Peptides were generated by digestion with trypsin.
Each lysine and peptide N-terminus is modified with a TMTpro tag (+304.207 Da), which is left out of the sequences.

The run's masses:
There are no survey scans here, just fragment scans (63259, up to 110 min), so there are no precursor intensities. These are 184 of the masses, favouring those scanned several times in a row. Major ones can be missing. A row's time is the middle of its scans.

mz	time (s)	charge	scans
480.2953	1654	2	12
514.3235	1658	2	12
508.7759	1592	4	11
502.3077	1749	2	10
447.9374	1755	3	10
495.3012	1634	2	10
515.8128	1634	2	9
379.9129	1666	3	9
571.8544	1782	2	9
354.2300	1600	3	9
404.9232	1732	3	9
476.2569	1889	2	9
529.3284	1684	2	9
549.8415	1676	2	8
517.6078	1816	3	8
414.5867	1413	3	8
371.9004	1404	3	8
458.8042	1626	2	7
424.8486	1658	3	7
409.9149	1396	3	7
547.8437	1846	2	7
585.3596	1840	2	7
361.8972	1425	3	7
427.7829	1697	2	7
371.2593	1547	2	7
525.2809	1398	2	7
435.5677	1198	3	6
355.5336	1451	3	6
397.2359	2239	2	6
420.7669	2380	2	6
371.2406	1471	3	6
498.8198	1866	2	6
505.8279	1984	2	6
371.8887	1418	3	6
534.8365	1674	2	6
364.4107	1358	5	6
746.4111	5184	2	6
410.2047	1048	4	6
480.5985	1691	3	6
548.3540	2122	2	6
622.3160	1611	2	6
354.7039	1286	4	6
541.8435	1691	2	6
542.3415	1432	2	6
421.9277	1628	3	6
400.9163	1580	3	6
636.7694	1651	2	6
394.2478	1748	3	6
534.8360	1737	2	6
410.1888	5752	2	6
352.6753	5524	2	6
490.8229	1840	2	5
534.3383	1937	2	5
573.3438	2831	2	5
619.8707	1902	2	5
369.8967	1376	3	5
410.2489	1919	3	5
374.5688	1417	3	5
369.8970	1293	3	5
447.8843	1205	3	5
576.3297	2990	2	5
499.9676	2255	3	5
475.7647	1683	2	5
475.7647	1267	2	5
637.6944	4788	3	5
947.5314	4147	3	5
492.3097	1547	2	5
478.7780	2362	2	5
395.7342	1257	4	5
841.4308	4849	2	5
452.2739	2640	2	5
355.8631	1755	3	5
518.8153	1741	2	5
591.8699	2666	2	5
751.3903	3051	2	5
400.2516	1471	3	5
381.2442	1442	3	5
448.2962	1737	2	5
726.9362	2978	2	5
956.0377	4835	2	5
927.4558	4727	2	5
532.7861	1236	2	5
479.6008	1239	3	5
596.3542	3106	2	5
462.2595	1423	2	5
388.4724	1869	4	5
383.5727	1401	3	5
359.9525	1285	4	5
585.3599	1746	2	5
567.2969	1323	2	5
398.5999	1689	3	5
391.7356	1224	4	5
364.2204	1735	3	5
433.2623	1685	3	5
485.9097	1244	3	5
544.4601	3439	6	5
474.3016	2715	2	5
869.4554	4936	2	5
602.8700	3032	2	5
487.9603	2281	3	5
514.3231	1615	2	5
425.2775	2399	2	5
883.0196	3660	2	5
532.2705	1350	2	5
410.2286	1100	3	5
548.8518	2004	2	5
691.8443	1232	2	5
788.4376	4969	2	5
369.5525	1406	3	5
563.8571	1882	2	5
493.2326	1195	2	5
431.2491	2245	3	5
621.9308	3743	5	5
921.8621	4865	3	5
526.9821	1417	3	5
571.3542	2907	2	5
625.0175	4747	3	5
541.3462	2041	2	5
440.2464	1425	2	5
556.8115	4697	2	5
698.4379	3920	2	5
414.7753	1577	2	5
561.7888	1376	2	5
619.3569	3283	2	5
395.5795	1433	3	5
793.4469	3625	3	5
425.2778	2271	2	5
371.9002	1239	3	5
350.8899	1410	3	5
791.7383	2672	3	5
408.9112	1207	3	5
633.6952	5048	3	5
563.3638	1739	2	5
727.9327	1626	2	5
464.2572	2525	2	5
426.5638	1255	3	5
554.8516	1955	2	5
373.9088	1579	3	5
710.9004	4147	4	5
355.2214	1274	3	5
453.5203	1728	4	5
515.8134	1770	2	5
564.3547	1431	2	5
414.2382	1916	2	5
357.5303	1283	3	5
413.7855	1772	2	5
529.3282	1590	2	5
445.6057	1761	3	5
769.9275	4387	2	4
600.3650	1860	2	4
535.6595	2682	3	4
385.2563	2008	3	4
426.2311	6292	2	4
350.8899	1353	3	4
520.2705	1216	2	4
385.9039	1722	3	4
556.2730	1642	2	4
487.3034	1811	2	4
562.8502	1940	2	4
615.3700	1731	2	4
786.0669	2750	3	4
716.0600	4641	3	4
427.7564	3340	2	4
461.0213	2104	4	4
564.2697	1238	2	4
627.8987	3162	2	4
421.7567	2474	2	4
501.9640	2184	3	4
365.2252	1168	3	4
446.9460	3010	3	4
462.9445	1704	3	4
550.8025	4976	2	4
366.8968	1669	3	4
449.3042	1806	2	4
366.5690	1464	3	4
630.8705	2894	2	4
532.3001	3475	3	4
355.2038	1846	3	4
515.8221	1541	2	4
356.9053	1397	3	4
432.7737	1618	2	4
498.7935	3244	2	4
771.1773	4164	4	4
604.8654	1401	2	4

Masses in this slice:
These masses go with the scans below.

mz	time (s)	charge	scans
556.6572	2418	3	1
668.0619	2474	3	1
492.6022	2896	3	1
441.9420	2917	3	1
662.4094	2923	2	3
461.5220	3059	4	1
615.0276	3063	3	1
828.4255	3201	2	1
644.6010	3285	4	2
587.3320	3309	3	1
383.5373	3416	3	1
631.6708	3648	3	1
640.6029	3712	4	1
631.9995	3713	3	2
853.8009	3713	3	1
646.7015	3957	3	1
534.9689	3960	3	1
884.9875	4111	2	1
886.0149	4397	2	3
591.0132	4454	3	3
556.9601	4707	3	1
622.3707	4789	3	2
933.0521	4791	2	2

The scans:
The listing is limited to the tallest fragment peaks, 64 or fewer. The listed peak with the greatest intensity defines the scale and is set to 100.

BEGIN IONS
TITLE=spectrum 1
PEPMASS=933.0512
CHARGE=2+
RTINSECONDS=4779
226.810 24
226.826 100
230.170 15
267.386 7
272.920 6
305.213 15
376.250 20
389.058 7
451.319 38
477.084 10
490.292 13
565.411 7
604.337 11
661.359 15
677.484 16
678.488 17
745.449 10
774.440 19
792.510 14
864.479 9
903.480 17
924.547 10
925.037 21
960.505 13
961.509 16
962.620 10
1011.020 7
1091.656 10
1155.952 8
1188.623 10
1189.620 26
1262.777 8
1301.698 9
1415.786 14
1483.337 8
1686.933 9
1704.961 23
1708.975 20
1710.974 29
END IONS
Explained peaks: 305.213 whole tag; 376.250 b1; 451.319 y1; 490.292 b2; 604.337 b3; 661.359 b4; 677.484 y3; 774.440 b5; 792.510 y4; 903.480 b6; 924.547 precursor-17^2+; 960.505 b7; 962.620 y6; 1091.656 y7; 1188.623 b9; 1301.698 b10
Match: ANNGIEGIDLLK (99%)

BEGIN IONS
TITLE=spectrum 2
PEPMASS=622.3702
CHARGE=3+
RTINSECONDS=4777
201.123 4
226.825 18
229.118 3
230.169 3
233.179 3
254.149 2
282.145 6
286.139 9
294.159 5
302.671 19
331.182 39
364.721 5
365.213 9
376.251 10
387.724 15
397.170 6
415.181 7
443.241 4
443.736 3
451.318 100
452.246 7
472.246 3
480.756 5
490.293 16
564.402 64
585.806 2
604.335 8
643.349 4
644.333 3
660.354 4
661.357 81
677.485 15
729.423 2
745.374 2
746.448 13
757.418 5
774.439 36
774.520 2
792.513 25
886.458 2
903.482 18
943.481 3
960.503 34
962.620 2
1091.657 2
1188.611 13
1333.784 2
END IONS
Same neutral mass as scan 1, in a different charge state and at about the same time. Shared peaks include scan 1's b6, b7, b9, y1, y3, y4, y6 and y7.
Explained peaks: 201.123 ID-28 internal; 229.118 ID internal; 286.139 GID internal; 376.251 b1; 415.181 EGID internal; 451.318 y1; 490.293 b2; 564.402 y2; 604.335 b3; 643.349 b4-18; 644.333 b4-17; 661.357 b4; 677.485 y3; 746.448 a5; 757.418 b5-17; 774.439 b5; 792.513 y4; 886.458 b6-17; 903.482 b6; 943.481 b7-17; 960.503 b7; 962.620 y6; 1091.657 y7; 1188.611 b9
Match: ANNGIEGIDLLK (99%)

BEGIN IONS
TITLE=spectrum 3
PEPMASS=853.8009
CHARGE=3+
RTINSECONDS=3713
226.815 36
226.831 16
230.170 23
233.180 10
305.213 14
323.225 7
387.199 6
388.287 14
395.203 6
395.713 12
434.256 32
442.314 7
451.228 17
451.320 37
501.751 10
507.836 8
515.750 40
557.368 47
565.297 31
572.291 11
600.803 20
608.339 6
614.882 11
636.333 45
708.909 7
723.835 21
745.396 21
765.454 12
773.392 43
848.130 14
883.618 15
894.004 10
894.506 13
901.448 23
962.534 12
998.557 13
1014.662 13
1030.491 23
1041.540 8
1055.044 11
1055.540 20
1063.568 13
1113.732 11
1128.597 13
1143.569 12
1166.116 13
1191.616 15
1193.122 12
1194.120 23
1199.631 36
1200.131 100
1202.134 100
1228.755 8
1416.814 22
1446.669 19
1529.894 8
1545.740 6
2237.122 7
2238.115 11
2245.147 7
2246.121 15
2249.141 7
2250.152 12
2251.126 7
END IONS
Explained peaks: 305.213 whole tag; 387.199 b4^2+; 434.256 b1; 442.314 y2^2+; 451.228 b5^2+; 451.320 y1; 507.836 y3^2+; 515.750 b6^2+; 557.368 y4^2+; 565.297 b2; 572.291 b7^2+; 600.803 b8^2+; 608.339 a3; 614.882 y5^2+; 636.333 b3; 708.909 y7^2+; 723.835 b10^2+; 745.396 a4; 765.454 y8^2+; 773.392 b4; 848.130 precursor-17^3+; 883.618 y2; 894.004 y10^2+; 894.506 y10^2+ isotope; 901.448 b5; 962.534 y11^2+; 1014.662 y3; 1030.491 b6; 1055.044 b13^2+; 1055.540 b13^2+ isotope; 1063.568 y13^2+; 1113.732 y4; 1143.569 b7; 1228.755 y5; 1416.814 y7; 1446.669 b10; 1529.894 y8; 1545.740 b11
Match: EMAHQELGMDVMKK (99%)

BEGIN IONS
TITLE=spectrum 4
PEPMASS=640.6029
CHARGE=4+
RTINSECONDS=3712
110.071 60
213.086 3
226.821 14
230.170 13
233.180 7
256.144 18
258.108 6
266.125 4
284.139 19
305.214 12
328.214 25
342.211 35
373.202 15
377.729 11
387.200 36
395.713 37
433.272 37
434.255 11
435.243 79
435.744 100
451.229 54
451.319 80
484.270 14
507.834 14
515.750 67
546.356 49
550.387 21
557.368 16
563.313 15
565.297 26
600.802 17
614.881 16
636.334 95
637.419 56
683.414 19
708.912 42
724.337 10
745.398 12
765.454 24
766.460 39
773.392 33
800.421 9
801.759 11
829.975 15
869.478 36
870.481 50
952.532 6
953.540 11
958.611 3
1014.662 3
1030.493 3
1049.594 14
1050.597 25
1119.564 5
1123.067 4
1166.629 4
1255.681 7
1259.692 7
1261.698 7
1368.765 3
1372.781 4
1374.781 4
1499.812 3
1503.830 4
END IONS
Same neutral mass as scan 3, at another charge and at about the same time. Recurring here: that scan's b8^2+, y1, y3, y3^2+, y4^2+, y5^2+, y7^2+ and y8^2+.
Explained peaks: 110.071 imm H; 258.108 QE internal; 266.125 HQ internal; 305.214 whole tag; 387.200 b4^2+; 434.255 b1; 451.229 b5^2+; 451.319 y1; 507.834 y3^2+; 515.750 b6^2+; 557.368 y4^2+; 565.297 b2; 600.802 b8^2+; 614.881 y5^2+; 636.334 b3; 708.912 y7^2+; 745.398 a4; 765.454 y8^2+; 773.392 b4; 829.975 y9^2+; 1014.662 y3; 1030.493 b6
Match: EMAHQELGMDVMKK (99%)
Probable co-eluting peptide: QLHADPWESVK/3 at m/z 640.03, with 546.356 b2; 550.387 y2; 637.419 y3; 683.414 b3; 766.460 y4; 869.478 b5; 1049.594 y6

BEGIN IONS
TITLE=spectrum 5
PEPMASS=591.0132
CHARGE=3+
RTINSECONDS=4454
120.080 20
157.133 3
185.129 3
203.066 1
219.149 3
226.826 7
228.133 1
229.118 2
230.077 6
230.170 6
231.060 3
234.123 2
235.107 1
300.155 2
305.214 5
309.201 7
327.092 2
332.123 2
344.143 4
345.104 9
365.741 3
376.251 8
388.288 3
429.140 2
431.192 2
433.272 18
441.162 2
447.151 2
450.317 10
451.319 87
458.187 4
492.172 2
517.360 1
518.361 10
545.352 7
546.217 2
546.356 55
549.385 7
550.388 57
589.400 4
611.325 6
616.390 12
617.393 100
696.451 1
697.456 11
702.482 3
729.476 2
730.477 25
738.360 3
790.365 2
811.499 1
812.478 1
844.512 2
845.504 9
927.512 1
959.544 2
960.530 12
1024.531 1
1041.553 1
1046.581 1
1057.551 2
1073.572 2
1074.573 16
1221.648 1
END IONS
Explained peaks: 120.080 imm F; 157.133 IA-28 internal; 185.129 IA internal; 203.066 N[Deamidated]D-28 internal; 229.118 LN[Deamidated] internal; 230.077 DN internal; 231.060 N[Deamidated]D internal; 300.155 ALN[Deamidated] internal; 305.214 whole tag; 344.143 LN[Deamidated]D internal; 345.104 N[Deamidated]DN internal; 376.251 b1; 433.272 b2; 451.319 y1; 458.187 LN[Deamidated]DN internal; 492.172 N[Deamidated]DNF internal; 518.361 a3; 546.356 b3; 550.388 y2; 589.400 a4; 617.393 b4; 697.456 y3; 702.482 a5; 730.477 b5; 811.499 y4; 845.504 b6; 960.530 b7; 1024.531 y6-17; 1041.553 y6; 1046.581 a8; 1057.551 b8-17; 1074.573 b8; 1221.648 b9
Match: AGIALN[Deamidated]DNFVK (65%); or AGIALNDN[Deamidated]FVK (30%)
The fragments leave the site open.

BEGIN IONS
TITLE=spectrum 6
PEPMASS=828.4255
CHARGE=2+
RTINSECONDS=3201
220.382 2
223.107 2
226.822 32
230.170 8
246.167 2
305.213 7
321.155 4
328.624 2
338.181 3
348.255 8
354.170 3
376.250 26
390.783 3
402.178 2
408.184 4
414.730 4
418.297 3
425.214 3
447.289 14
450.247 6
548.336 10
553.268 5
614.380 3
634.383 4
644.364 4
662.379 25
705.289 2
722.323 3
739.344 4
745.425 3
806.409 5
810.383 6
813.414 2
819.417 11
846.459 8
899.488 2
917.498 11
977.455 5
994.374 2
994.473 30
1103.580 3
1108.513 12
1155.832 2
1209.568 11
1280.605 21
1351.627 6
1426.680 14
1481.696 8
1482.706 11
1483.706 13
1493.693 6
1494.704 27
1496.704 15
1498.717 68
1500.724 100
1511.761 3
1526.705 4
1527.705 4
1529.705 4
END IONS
Explained peaks: 305.213 whole tag; 321.155 y2-17; 338.181 y2; 348.255 a1; 376.250 b1; 402.178 WQS internal; 408.184 y3-17; 425.214 y3; 447.289 b2; 548.336 b3; 553.268 y4; 634.383 a4; 644.364 b4-18; 662.379 b4; 722.323 y5-17; 739.344 y5; 810.383 y6; 819.417 precursor-18^2+; 846.459 b6; 899.488 b7-18; 917.498 b7; 977.455 y8-17; 994.473 y8; 1103.580 b8; 1108.513 y9; 1209.568 y10; 1280.605 y11
Match: AATNPSAWQSYR (99%)

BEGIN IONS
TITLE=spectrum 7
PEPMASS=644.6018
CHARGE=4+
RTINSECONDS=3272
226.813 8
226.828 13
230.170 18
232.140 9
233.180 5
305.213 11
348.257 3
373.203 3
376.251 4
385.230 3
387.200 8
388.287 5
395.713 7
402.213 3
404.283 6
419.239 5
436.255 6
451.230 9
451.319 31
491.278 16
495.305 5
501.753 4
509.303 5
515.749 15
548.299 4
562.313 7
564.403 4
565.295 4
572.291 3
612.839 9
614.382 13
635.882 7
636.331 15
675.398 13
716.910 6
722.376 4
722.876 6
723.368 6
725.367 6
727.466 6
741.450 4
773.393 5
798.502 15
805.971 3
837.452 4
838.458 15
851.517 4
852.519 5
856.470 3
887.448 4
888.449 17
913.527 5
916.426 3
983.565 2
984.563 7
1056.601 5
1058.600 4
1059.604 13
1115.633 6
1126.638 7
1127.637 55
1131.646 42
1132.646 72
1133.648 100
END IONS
Explained peaks: 305.213 whole tag; 387.200 b4^2+; 451.230 b5^2+; 451.319 y1; 515.749 b6^2+; 565.295 b2; 572.291 b7^2+; 636.331 b3; 716.910 y7^2+; 773.393 b4
Match: EMAHQELGMDVM[Oxidation]KK (45%); or EMAHQELGM[Oxidation]DVMKK (45%)
The fragments leave the site open.

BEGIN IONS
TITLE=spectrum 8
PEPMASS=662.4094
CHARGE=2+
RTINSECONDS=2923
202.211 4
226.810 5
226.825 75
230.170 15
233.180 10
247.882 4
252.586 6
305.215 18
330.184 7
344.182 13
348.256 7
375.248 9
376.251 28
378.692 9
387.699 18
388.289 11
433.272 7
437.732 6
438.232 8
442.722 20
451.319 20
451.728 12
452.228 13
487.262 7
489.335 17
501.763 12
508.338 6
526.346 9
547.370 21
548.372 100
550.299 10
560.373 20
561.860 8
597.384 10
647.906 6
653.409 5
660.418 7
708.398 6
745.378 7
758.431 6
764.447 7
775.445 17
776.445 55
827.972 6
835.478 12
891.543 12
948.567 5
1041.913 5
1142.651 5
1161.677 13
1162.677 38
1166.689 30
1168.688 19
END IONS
Explained peaks: 305.215 whole tag; 348.256 a1; 376.251 b1; 451.319 y1; 489.335 b2; 548.372 y2; 560.373 b3; 653.409 precursor-18^2+; 758.431 b5-18; 764.447 y4; 776.445 b5; 835.478 y5; 948.567 y6
Match: ALATDPK (65%)

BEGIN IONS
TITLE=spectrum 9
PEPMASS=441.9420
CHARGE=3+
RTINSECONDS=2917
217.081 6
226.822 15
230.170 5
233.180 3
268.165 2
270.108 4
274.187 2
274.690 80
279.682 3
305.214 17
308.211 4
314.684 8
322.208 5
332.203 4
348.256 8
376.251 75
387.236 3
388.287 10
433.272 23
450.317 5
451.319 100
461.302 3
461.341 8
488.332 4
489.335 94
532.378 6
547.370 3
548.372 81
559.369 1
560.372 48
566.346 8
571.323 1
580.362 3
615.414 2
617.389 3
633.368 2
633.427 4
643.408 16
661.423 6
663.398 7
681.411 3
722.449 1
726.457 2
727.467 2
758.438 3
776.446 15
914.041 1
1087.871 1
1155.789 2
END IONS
Explained peaks: 217.081 TD internal; 274.690 y2^2+; 305.214 whole tag; 332.203 y3^2+; 348.256 a1; 376.251 b1; 451.319 y1; 461.341 a2; 489.335 b2; 532.378 a3; 548.372 y2; 560.372 b3; 633.427 a4; 643.408 b4-18; 661.423 b4; 663.398 y3; 758.438 b5-18; 776.446 b5
Match: ALATDPK (85%)

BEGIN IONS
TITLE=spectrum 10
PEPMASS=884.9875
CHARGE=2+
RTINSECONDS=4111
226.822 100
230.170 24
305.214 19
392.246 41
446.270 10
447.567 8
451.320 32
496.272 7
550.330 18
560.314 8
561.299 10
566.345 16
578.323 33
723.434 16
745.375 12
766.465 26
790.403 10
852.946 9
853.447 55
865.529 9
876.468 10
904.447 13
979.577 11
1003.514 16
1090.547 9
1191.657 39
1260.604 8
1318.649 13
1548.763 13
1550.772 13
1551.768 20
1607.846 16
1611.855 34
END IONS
Explained peaks: 305.214 whole tag; 392.246 b1; 451.320 y1; 550.330 a2; 560.314 b2-18; 566.345 y2; 578.323 b2; 766.465 y4; 790.403 b4; 865.529 y5; 876.468 precursor-17^2+; 904.447 b5; 979.577 y6; 1003.514 b6; 1090.547 b7; 1191.657 y8; 1318.649 b9
Match: SWPDNVSLDK (99%)

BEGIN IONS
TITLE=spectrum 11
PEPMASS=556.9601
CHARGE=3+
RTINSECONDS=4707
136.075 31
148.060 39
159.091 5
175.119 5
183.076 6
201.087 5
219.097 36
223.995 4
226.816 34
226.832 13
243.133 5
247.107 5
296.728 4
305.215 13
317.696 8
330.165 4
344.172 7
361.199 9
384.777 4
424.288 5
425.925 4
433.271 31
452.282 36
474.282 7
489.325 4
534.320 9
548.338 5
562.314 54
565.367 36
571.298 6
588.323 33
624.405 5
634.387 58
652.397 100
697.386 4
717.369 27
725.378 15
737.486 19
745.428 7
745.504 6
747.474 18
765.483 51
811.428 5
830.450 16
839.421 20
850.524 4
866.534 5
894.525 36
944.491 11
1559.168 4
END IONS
Explained peaks: 136.075 imm Y; 159.091 imm W; 175.119 y1; 305.215 whole tag; 344.172 y2-17; 361.199 y2; 433.271 b1; 474.282 y3; 534.320 a2; 562.314 b2; 571.298 y4-17; 588.323 y4; 697.386 a3; 717.369 y5; 725.378 b3; 811.428 a4; 830.450 y6; 839.421 b4; 944.491 y7
Match: QEYNLENLWR (99%)

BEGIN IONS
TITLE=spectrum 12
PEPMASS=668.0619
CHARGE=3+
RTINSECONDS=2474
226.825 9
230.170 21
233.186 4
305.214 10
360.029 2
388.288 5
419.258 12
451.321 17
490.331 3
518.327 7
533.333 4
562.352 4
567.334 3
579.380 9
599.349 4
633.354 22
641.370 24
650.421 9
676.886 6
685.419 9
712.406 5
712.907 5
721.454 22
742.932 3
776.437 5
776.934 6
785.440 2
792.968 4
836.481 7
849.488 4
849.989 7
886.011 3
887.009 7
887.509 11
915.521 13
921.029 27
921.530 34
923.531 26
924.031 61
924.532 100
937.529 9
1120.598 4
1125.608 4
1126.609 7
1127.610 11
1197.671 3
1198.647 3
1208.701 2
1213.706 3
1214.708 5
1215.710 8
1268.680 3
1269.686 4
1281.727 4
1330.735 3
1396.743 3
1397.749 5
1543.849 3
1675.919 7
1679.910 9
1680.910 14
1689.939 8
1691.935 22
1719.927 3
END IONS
Explained peaks: 305.214 whole tag; 419.258 b1; 451.321 y1; 490.331 a2; 518.327 b2; 533.333 b4^2+; 562.352 y2-17; 579.380 y2; 633.354 b3; 641.370 b6^2+; 650.421 y3; 676.886 b7^2+; 685.419 y7^2+; 712.406 b8^2+; 712.907 b8^2+ isotope; 721.454 y4; 742.932 y8^2+; 776.437 b9^2+; 776.934 b9^2+ isotope; 836.481 y5; 937.529 y6; 1281.727 b6
Match: NVDKTDAAQK (99%)

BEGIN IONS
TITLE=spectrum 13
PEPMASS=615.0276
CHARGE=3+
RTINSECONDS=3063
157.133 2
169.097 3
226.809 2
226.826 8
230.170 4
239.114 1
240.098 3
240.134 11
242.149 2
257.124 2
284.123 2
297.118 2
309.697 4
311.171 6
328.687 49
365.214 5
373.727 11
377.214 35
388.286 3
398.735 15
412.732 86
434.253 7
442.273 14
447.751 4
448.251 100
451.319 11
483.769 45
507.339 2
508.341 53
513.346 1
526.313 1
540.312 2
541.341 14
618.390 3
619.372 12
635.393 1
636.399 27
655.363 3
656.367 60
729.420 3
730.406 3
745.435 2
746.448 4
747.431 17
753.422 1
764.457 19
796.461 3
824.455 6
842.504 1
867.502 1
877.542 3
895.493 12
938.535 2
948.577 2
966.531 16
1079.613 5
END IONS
Explained peaks: 169.097 PA internal; 240.134 PAA internal; 242.149 IQ internal; 257.124 QQ internal; 284.123 DPA internal; 311.171 PAAA internal; 328.687 b3^2+; 377.214 b4^2+; 412.732 b5^2+; 442.273 b1; 448.251 b6^2+; 451.319 y1; 483.769 b7^2+; 508.341 y2; 513.346 a2; 540.312 b8^2+; 541.341 b2; 618.390 y3-18; 619.372 y3-17; 636.399 y3; 656.367 b3; 746.448 y4-18; 747.431 y4-17; 753.422 b4; 764.457 y4; 796.461 a5; 824.455 b5; 867.502 a6; 877.542 y5; 895.493 b6; 938.535 a7; 948.577 y6; 966.531 b7; 1079.613 b8
Match: HVDPAAAIQQGK (99%)

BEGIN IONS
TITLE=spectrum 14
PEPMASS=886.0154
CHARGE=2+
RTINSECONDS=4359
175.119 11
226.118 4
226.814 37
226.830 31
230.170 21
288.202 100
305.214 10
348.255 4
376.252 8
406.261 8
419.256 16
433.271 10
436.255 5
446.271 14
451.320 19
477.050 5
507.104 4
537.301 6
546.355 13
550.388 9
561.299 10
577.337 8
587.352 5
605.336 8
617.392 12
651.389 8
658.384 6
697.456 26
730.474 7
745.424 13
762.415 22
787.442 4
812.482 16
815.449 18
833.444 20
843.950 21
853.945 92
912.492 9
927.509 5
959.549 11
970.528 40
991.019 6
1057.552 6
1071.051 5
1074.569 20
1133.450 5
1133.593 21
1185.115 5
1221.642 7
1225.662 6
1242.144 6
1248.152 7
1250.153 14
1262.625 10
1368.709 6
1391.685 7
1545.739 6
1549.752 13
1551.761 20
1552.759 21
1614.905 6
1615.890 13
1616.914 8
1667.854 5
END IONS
Explained peaks: 305.214 whole tag; 348.255 a1; 376.252 b1; 433.271 b2; 451.320 y1; 546.355 b3; 550.388 y2; 617.392 b4; 697.456 y3; 730.474 b5; 812.482 y4; 927.509 y5; 959.549 b7; 1057.552 b8-17; 1074.569 b8; 1221.642 b9; 1225.662 y8
Match: AGIALNDN[Deamidated]FVK (99%)

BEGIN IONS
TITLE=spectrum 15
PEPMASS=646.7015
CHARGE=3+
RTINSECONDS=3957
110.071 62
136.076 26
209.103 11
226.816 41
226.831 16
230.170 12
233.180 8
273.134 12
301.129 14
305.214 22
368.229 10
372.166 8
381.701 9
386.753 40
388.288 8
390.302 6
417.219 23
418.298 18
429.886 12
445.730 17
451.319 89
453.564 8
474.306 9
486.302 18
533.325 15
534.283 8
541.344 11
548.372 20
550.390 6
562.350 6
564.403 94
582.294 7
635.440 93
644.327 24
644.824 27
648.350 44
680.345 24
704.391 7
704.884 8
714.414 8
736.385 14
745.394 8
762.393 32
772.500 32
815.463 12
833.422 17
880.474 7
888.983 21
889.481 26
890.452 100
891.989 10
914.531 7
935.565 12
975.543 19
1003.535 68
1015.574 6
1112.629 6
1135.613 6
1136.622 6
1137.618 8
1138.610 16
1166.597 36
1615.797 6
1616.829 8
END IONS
Explained peaks: 110.071 imm H; 136.076 imm Y; 209.103 HA internal; 273.134 YH-28 internal; 301.129 YH internal; 305.214 whole tag; 372.166 YHA internal; 386.753 y4^2+; 390.302 a1; 418.298 b1; 451.319 y1; 533.325 b2; 564.403 y2; 635.440 y3; 648.350 b3; 762.393 b4; 772.500 y4; 890.452 b6; 935.565 y5; 975.543 a7; 1003.535 b7; 1138.610 a8; 1166.597 b8
Match: LDDNAGLYHALK (99%)

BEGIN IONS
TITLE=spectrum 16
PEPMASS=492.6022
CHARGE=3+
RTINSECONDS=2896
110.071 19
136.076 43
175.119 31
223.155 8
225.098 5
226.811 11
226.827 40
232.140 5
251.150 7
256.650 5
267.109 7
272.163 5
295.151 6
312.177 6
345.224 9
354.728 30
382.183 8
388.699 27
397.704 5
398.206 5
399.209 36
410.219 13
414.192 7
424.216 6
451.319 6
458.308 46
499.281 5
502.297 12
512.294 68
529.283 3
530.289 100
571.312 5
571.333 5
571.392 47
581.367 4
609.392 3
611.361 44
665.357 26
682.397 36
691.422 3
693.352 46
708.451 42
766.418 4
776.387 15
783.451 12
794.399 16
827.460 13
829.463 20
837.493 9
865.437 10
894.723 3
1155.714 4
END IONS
Explained peaks: 110.071 imm H; 136.076 imm Y; 175.119 y1; 225.098 SH internal; 256.650 y4^2+; 295.151 y2-17; 312.177 y2; 382.183 y3-17; 399.209 y3; 502.297 a3; 512.294 y4; 530.289 b3; 611.361 y5; 665.357 a4; 682.397 y6; 693.352 b4; 766.418 y7-17; 776.387 b5-18; 783.451 y7; 794.399 b5; 865.437 b6
Match: D[Dehydrated]AGYTAVISHR (85%)

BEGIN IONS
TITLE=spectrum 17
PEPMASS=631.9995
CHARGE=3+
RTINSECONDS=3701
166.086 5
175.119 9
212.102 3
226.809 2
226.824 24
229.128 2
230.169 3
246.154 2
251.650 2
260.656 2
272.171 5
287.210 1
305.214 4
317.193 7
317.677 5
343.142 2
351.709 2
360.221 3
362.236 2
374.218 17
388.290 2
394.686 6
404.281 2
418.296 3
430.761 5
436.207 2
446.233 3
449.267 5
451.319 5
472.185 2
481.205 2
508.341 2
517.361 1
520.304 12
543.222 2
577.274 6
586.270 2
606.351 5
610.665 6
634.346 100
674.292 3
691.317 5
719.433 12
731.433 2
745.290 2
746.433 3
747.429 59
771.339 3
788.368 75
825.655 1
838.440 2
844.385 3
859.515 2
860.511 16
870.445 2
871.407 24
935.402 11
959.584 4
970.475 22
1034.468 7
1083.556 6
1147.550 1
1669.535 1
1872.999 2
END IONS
Explained peaks: 175.119 y1; 212.102 PN internal; 229.128 y2-17; 246.154 y2; 305.214 whole tag; 317.193 y3; 343.142 PNM internal; 362.236 b1; 394.686 y7^2+; 446.233 y4; 449.267 b2; 472.185 PNME internal; 520.304 b3; 543.222 PNMEA internal; 577.274 y5; 606.351 a4; 610.665 precursor-64^3+; 634.346 b4; 674.292 y6-17; 691.317 y6; 719.433 a5; 747.429 b5; 771.339 y7-17; 788.368 y7; 860.511 b6; 871.407 y8-64; 935.402 y8; 959.584 b7; 970.475 y9-64; 1034.468 y9; 1083.556 y10-64; 1147.550 y10
Match: GSANILVM[Oxidation]PNMEAAR (99%)

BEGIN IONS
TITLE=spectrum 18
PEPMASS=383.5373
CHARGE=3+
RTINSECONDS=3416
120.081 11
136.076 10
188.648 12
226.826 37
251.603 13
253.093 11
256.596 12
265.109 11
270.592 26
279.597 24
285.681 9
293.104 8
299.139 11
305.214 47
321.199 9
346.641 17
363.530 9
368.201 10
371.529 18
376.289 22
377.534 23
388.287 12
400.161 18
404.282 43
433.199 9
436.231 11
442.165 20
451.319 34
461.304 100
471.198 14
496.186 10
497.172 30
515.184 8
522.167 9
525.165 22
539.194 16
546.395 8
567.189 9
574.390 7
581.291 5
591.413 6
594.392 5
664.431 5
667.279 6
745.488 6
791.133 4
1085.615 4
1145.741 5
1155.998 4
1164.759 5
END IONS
Explained peaks: no assignments
Match: no reliable match

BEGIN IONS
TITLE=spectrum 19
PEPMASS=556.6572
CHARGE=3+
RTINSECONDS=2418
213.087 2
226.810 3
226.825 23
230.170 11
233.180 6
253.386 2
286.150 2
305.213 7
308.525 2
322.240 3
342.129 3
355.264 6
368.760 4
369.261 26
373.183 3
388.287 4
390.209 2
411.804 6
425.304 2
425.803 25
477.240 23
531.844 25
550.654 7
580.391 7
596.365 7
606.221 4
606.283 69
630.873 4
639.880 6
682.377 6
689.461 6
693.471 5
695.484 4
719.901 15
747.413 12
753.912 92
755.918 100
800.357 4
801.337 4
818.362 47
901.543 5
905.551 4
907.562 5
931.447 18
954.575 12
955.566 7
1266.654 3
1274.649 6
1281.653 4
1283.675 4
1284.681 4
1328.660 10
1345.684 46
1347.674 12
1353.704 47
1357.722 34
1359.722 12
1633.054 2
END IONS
Explained peaks: 286.150 y3-17; 305.213 whole tag; 342.129 PDE internal; 369.261 b1^2+; 373.183 y4-17; 390.209 y4; 425.803 b2^2+; 477.240 y5; 531.844 b4^2+; 550.654 precursor-18^3+; 596.365 b5^2+; 606.283 y6; 630.873 b6-18^2+; 639.880 b6^2+; 800.357 y8-18; 801.337 y8-17; 818.362 y8; 931.447 y9
Match: KLPDESSGAR (99%)

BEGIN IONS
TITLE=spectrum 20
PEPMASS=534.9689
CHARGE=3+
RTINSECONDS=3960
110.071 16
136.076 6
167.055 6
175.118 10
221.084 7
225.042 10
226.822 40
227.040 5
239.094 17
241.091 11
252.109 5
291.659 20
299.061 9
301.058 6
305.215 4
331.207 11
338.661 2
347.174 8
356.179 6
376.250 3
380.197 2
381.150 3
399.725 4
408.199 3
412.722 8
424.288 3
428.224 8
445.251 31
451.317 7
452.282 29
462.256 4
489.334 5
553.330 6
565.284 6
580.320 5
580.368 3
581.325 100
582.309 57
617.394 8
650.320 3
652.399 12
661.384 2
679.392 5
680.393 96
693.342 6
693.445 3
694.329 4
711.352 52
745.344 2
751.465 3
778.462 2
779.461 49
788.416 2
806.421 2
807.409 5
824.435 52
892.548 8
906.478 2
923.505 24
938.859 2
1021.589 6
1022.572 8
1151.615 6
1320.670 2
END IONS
Explained peaks: 110.071 imm H; 175.118 y1; 252.109 HN internal; 291.659 y5^2+; 305.215 whole tag; 331.207 y3; 347.174 y6-18^2+; 356.179 y6^2+; 381.150 EHN internal; 408.199 HNGV internal; 412.722 y7^2+; 424.288 a1; 428.224 y4-17; 445.251 y4; 452.282 b1; 462.256 y8^2+; 553.330 a2; 565.284 y5-17; 581.325 b2; 582.309 y5; 652.399 a3; 680.393 b3; 693.342 y6-18; 694.329 y6-17; 711.352 y6; 751.465 a4; 779.461 b4; 806.421 y7-18; 807.409 y7-17; 824.435 y7; 892.548 b5; 906.478 y8-17; 923.505 y8; 1021.589 b6; 1022.572 y9; 1151.615 y10
Match: FEVVLEHNGVR (99%)

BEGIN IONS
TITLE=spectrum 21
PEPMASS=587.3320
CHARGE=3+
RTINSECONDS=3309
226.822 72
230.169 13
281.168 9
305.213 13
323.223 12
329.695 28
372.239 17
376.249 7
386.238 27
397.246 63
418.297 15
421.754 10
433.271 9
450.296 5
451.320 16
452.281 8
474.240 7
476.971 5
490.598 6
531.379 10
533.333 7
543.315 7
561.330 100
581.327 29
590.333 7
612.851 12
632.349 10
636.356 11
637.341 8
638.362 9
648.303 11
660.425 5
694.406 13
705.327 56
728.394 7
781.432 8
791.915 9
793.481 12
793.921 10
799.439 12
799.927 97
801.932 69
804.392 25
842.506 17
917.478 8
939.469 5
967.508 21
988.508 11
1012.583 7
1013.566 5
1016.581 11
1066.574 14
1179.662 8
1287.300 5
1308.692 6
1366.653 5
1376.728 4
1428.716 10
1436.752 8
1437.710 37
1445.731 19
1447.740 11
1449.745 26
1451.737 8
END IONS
Explained peaks: 305.213 whole tag; 376.249 b1; 433.271 b2; 474.240 y5; 533.333 a3; 543.315 b3-18; 561.330 b3; 581.327 precursor-17^3+; 648.303 y7; 705.327 y8; 804.392 y9; 842.506 b6; 917.478 y10; 988.508 y11; 1308.692 y14-18
Match: AGQPIALVGSSGGQGR via the M+1 peak (90%)
Probable co-eluting peptide: FEISADGKER/3 at m/z 587.33, with 694.406 b3; 793.481 y4; 967.508 b6; 1066.574 y7; 1179.662 y8

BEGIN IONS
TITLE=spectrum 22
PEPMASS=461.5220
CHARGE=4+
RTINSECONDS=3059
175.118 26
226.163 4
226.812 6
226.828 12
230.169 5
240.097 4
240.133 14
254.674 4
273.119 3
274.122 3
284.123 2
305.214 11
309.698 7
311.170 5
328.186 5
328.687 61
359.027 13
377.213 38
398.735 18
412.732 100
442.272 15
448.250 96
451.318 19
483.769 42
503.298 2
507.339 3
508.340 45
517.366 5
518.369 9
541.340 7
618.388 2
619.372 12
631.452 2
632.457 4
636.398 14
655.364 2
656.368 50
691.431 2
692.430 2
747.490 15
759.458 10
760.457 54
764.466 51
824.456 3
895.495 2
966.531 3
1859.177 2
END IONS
Same neutral mass as scan 13, in a different charge state and at about the same time. Recurring here: that scan's b5^2+, b6, b6^2+, b7, b7^2+, y1, y2 and y3.
Explained peaks: 226.163 y1^2+; 240.133 PAA internal; 254.674 y2^2+; 284.123 DPA internal; 305.214 whole tag; 311.170 PAAA internal; 328.687 b3^2+; 377.213 b4^2+; 412.732 b5^2+; 442.272 b1; 448.250 b6^2+; 451.318 y1; 483.769 b7^2+; 508.340 y2; 541.340 b2; 618.388 y3-18; 619.372 y3-17; 636.398 y3; 656.368 b3; 824.456 b5; 895.495 b6; 966.531 b7
Match: HVDPAAAIQQGK (99%)

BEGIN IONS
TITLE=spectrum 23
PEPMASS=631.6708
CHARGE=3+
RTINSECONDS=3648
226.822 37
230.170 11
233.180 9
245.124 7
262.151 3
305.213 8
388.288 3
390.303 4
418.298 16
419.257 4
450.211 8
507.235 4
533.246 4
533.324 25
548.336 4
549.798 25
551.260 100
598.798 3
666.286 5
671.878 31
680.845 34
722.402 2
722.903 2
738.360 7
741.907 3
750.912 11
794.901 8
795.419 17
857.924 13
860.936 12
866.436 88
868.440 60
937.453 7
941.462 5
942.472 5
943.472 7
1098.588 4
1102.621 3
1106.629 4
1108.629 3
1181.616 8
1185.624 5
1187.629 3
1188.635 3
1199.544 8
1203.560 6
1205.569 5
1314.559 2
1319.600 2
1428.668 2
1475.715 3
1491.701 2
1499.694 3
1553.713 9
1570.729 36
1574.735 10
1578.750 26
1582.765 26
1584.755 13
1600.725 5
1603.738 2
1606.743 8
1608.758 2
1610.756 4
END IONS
Explained peaks: 245.124 y2-17; 262.151 y2; 305.213 whole tag; 390.303 a1; 418.298 b1; 450.211 y4; 533.246 y5-18; 533.324 b2; 549.798 y7^2+; 551.260 y5; 598.798 y8-17^2+; 666.286 y6; 671.878 b6^2+; 680.845 y9^2+; 722.402 b7^2+; 722.903 b7^2+ isotope; 738.360 y10^2+; 741.907 b8-18^2+; 750.912 b8^2+; 795.419 b4; 1098.588 y7; 1475.715 y10
Match: LDFDKDTGMSR (99%)

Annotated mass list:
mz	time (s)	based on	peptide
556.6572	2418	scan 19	KLPDESSGAR
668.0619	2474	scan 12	NVDKTDAAQK
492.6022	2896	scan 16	D[Dehydrated]AGYTAVISHR
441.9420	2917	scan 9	ALATDPK
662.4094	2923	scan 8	ALATDPK (uncertain)
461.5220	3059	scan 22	HVDPAAAIQQGK
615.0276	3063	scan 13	HVDPAAAIQQGK
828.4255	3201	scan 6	AATNPSAWQSYR
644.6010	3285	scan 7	EMAHQELGMDVM[Oxidation]KK (site uncertain)
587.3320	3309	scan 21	AGQPIALVGSSGGQGR via the M+1 peak
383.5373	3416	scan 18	unknown
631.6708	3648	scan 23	LDFDKDTGMSR
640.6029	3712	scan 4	EMAHQELGMDVMKK
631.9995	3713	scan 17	GSANILVM[Oxidation]PNMEAAR
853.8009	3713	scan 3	EMAHQELGMDVMKK
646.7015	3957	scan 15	LDDNAGLYHALK
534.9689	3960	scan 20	FEVVLEHNGVR
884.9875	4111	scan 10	SWPDNVSLDK
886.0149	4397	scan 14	AGIALNDN[Deamidated]FVK
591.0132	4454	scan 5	AGIALN[Deamidated]DNFVK (site uncertain)
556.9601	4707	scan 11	QEYNLENLWR
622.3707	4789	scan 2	ANNGIEGIDLLK
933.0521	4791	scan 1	ANNGIEGIDLLK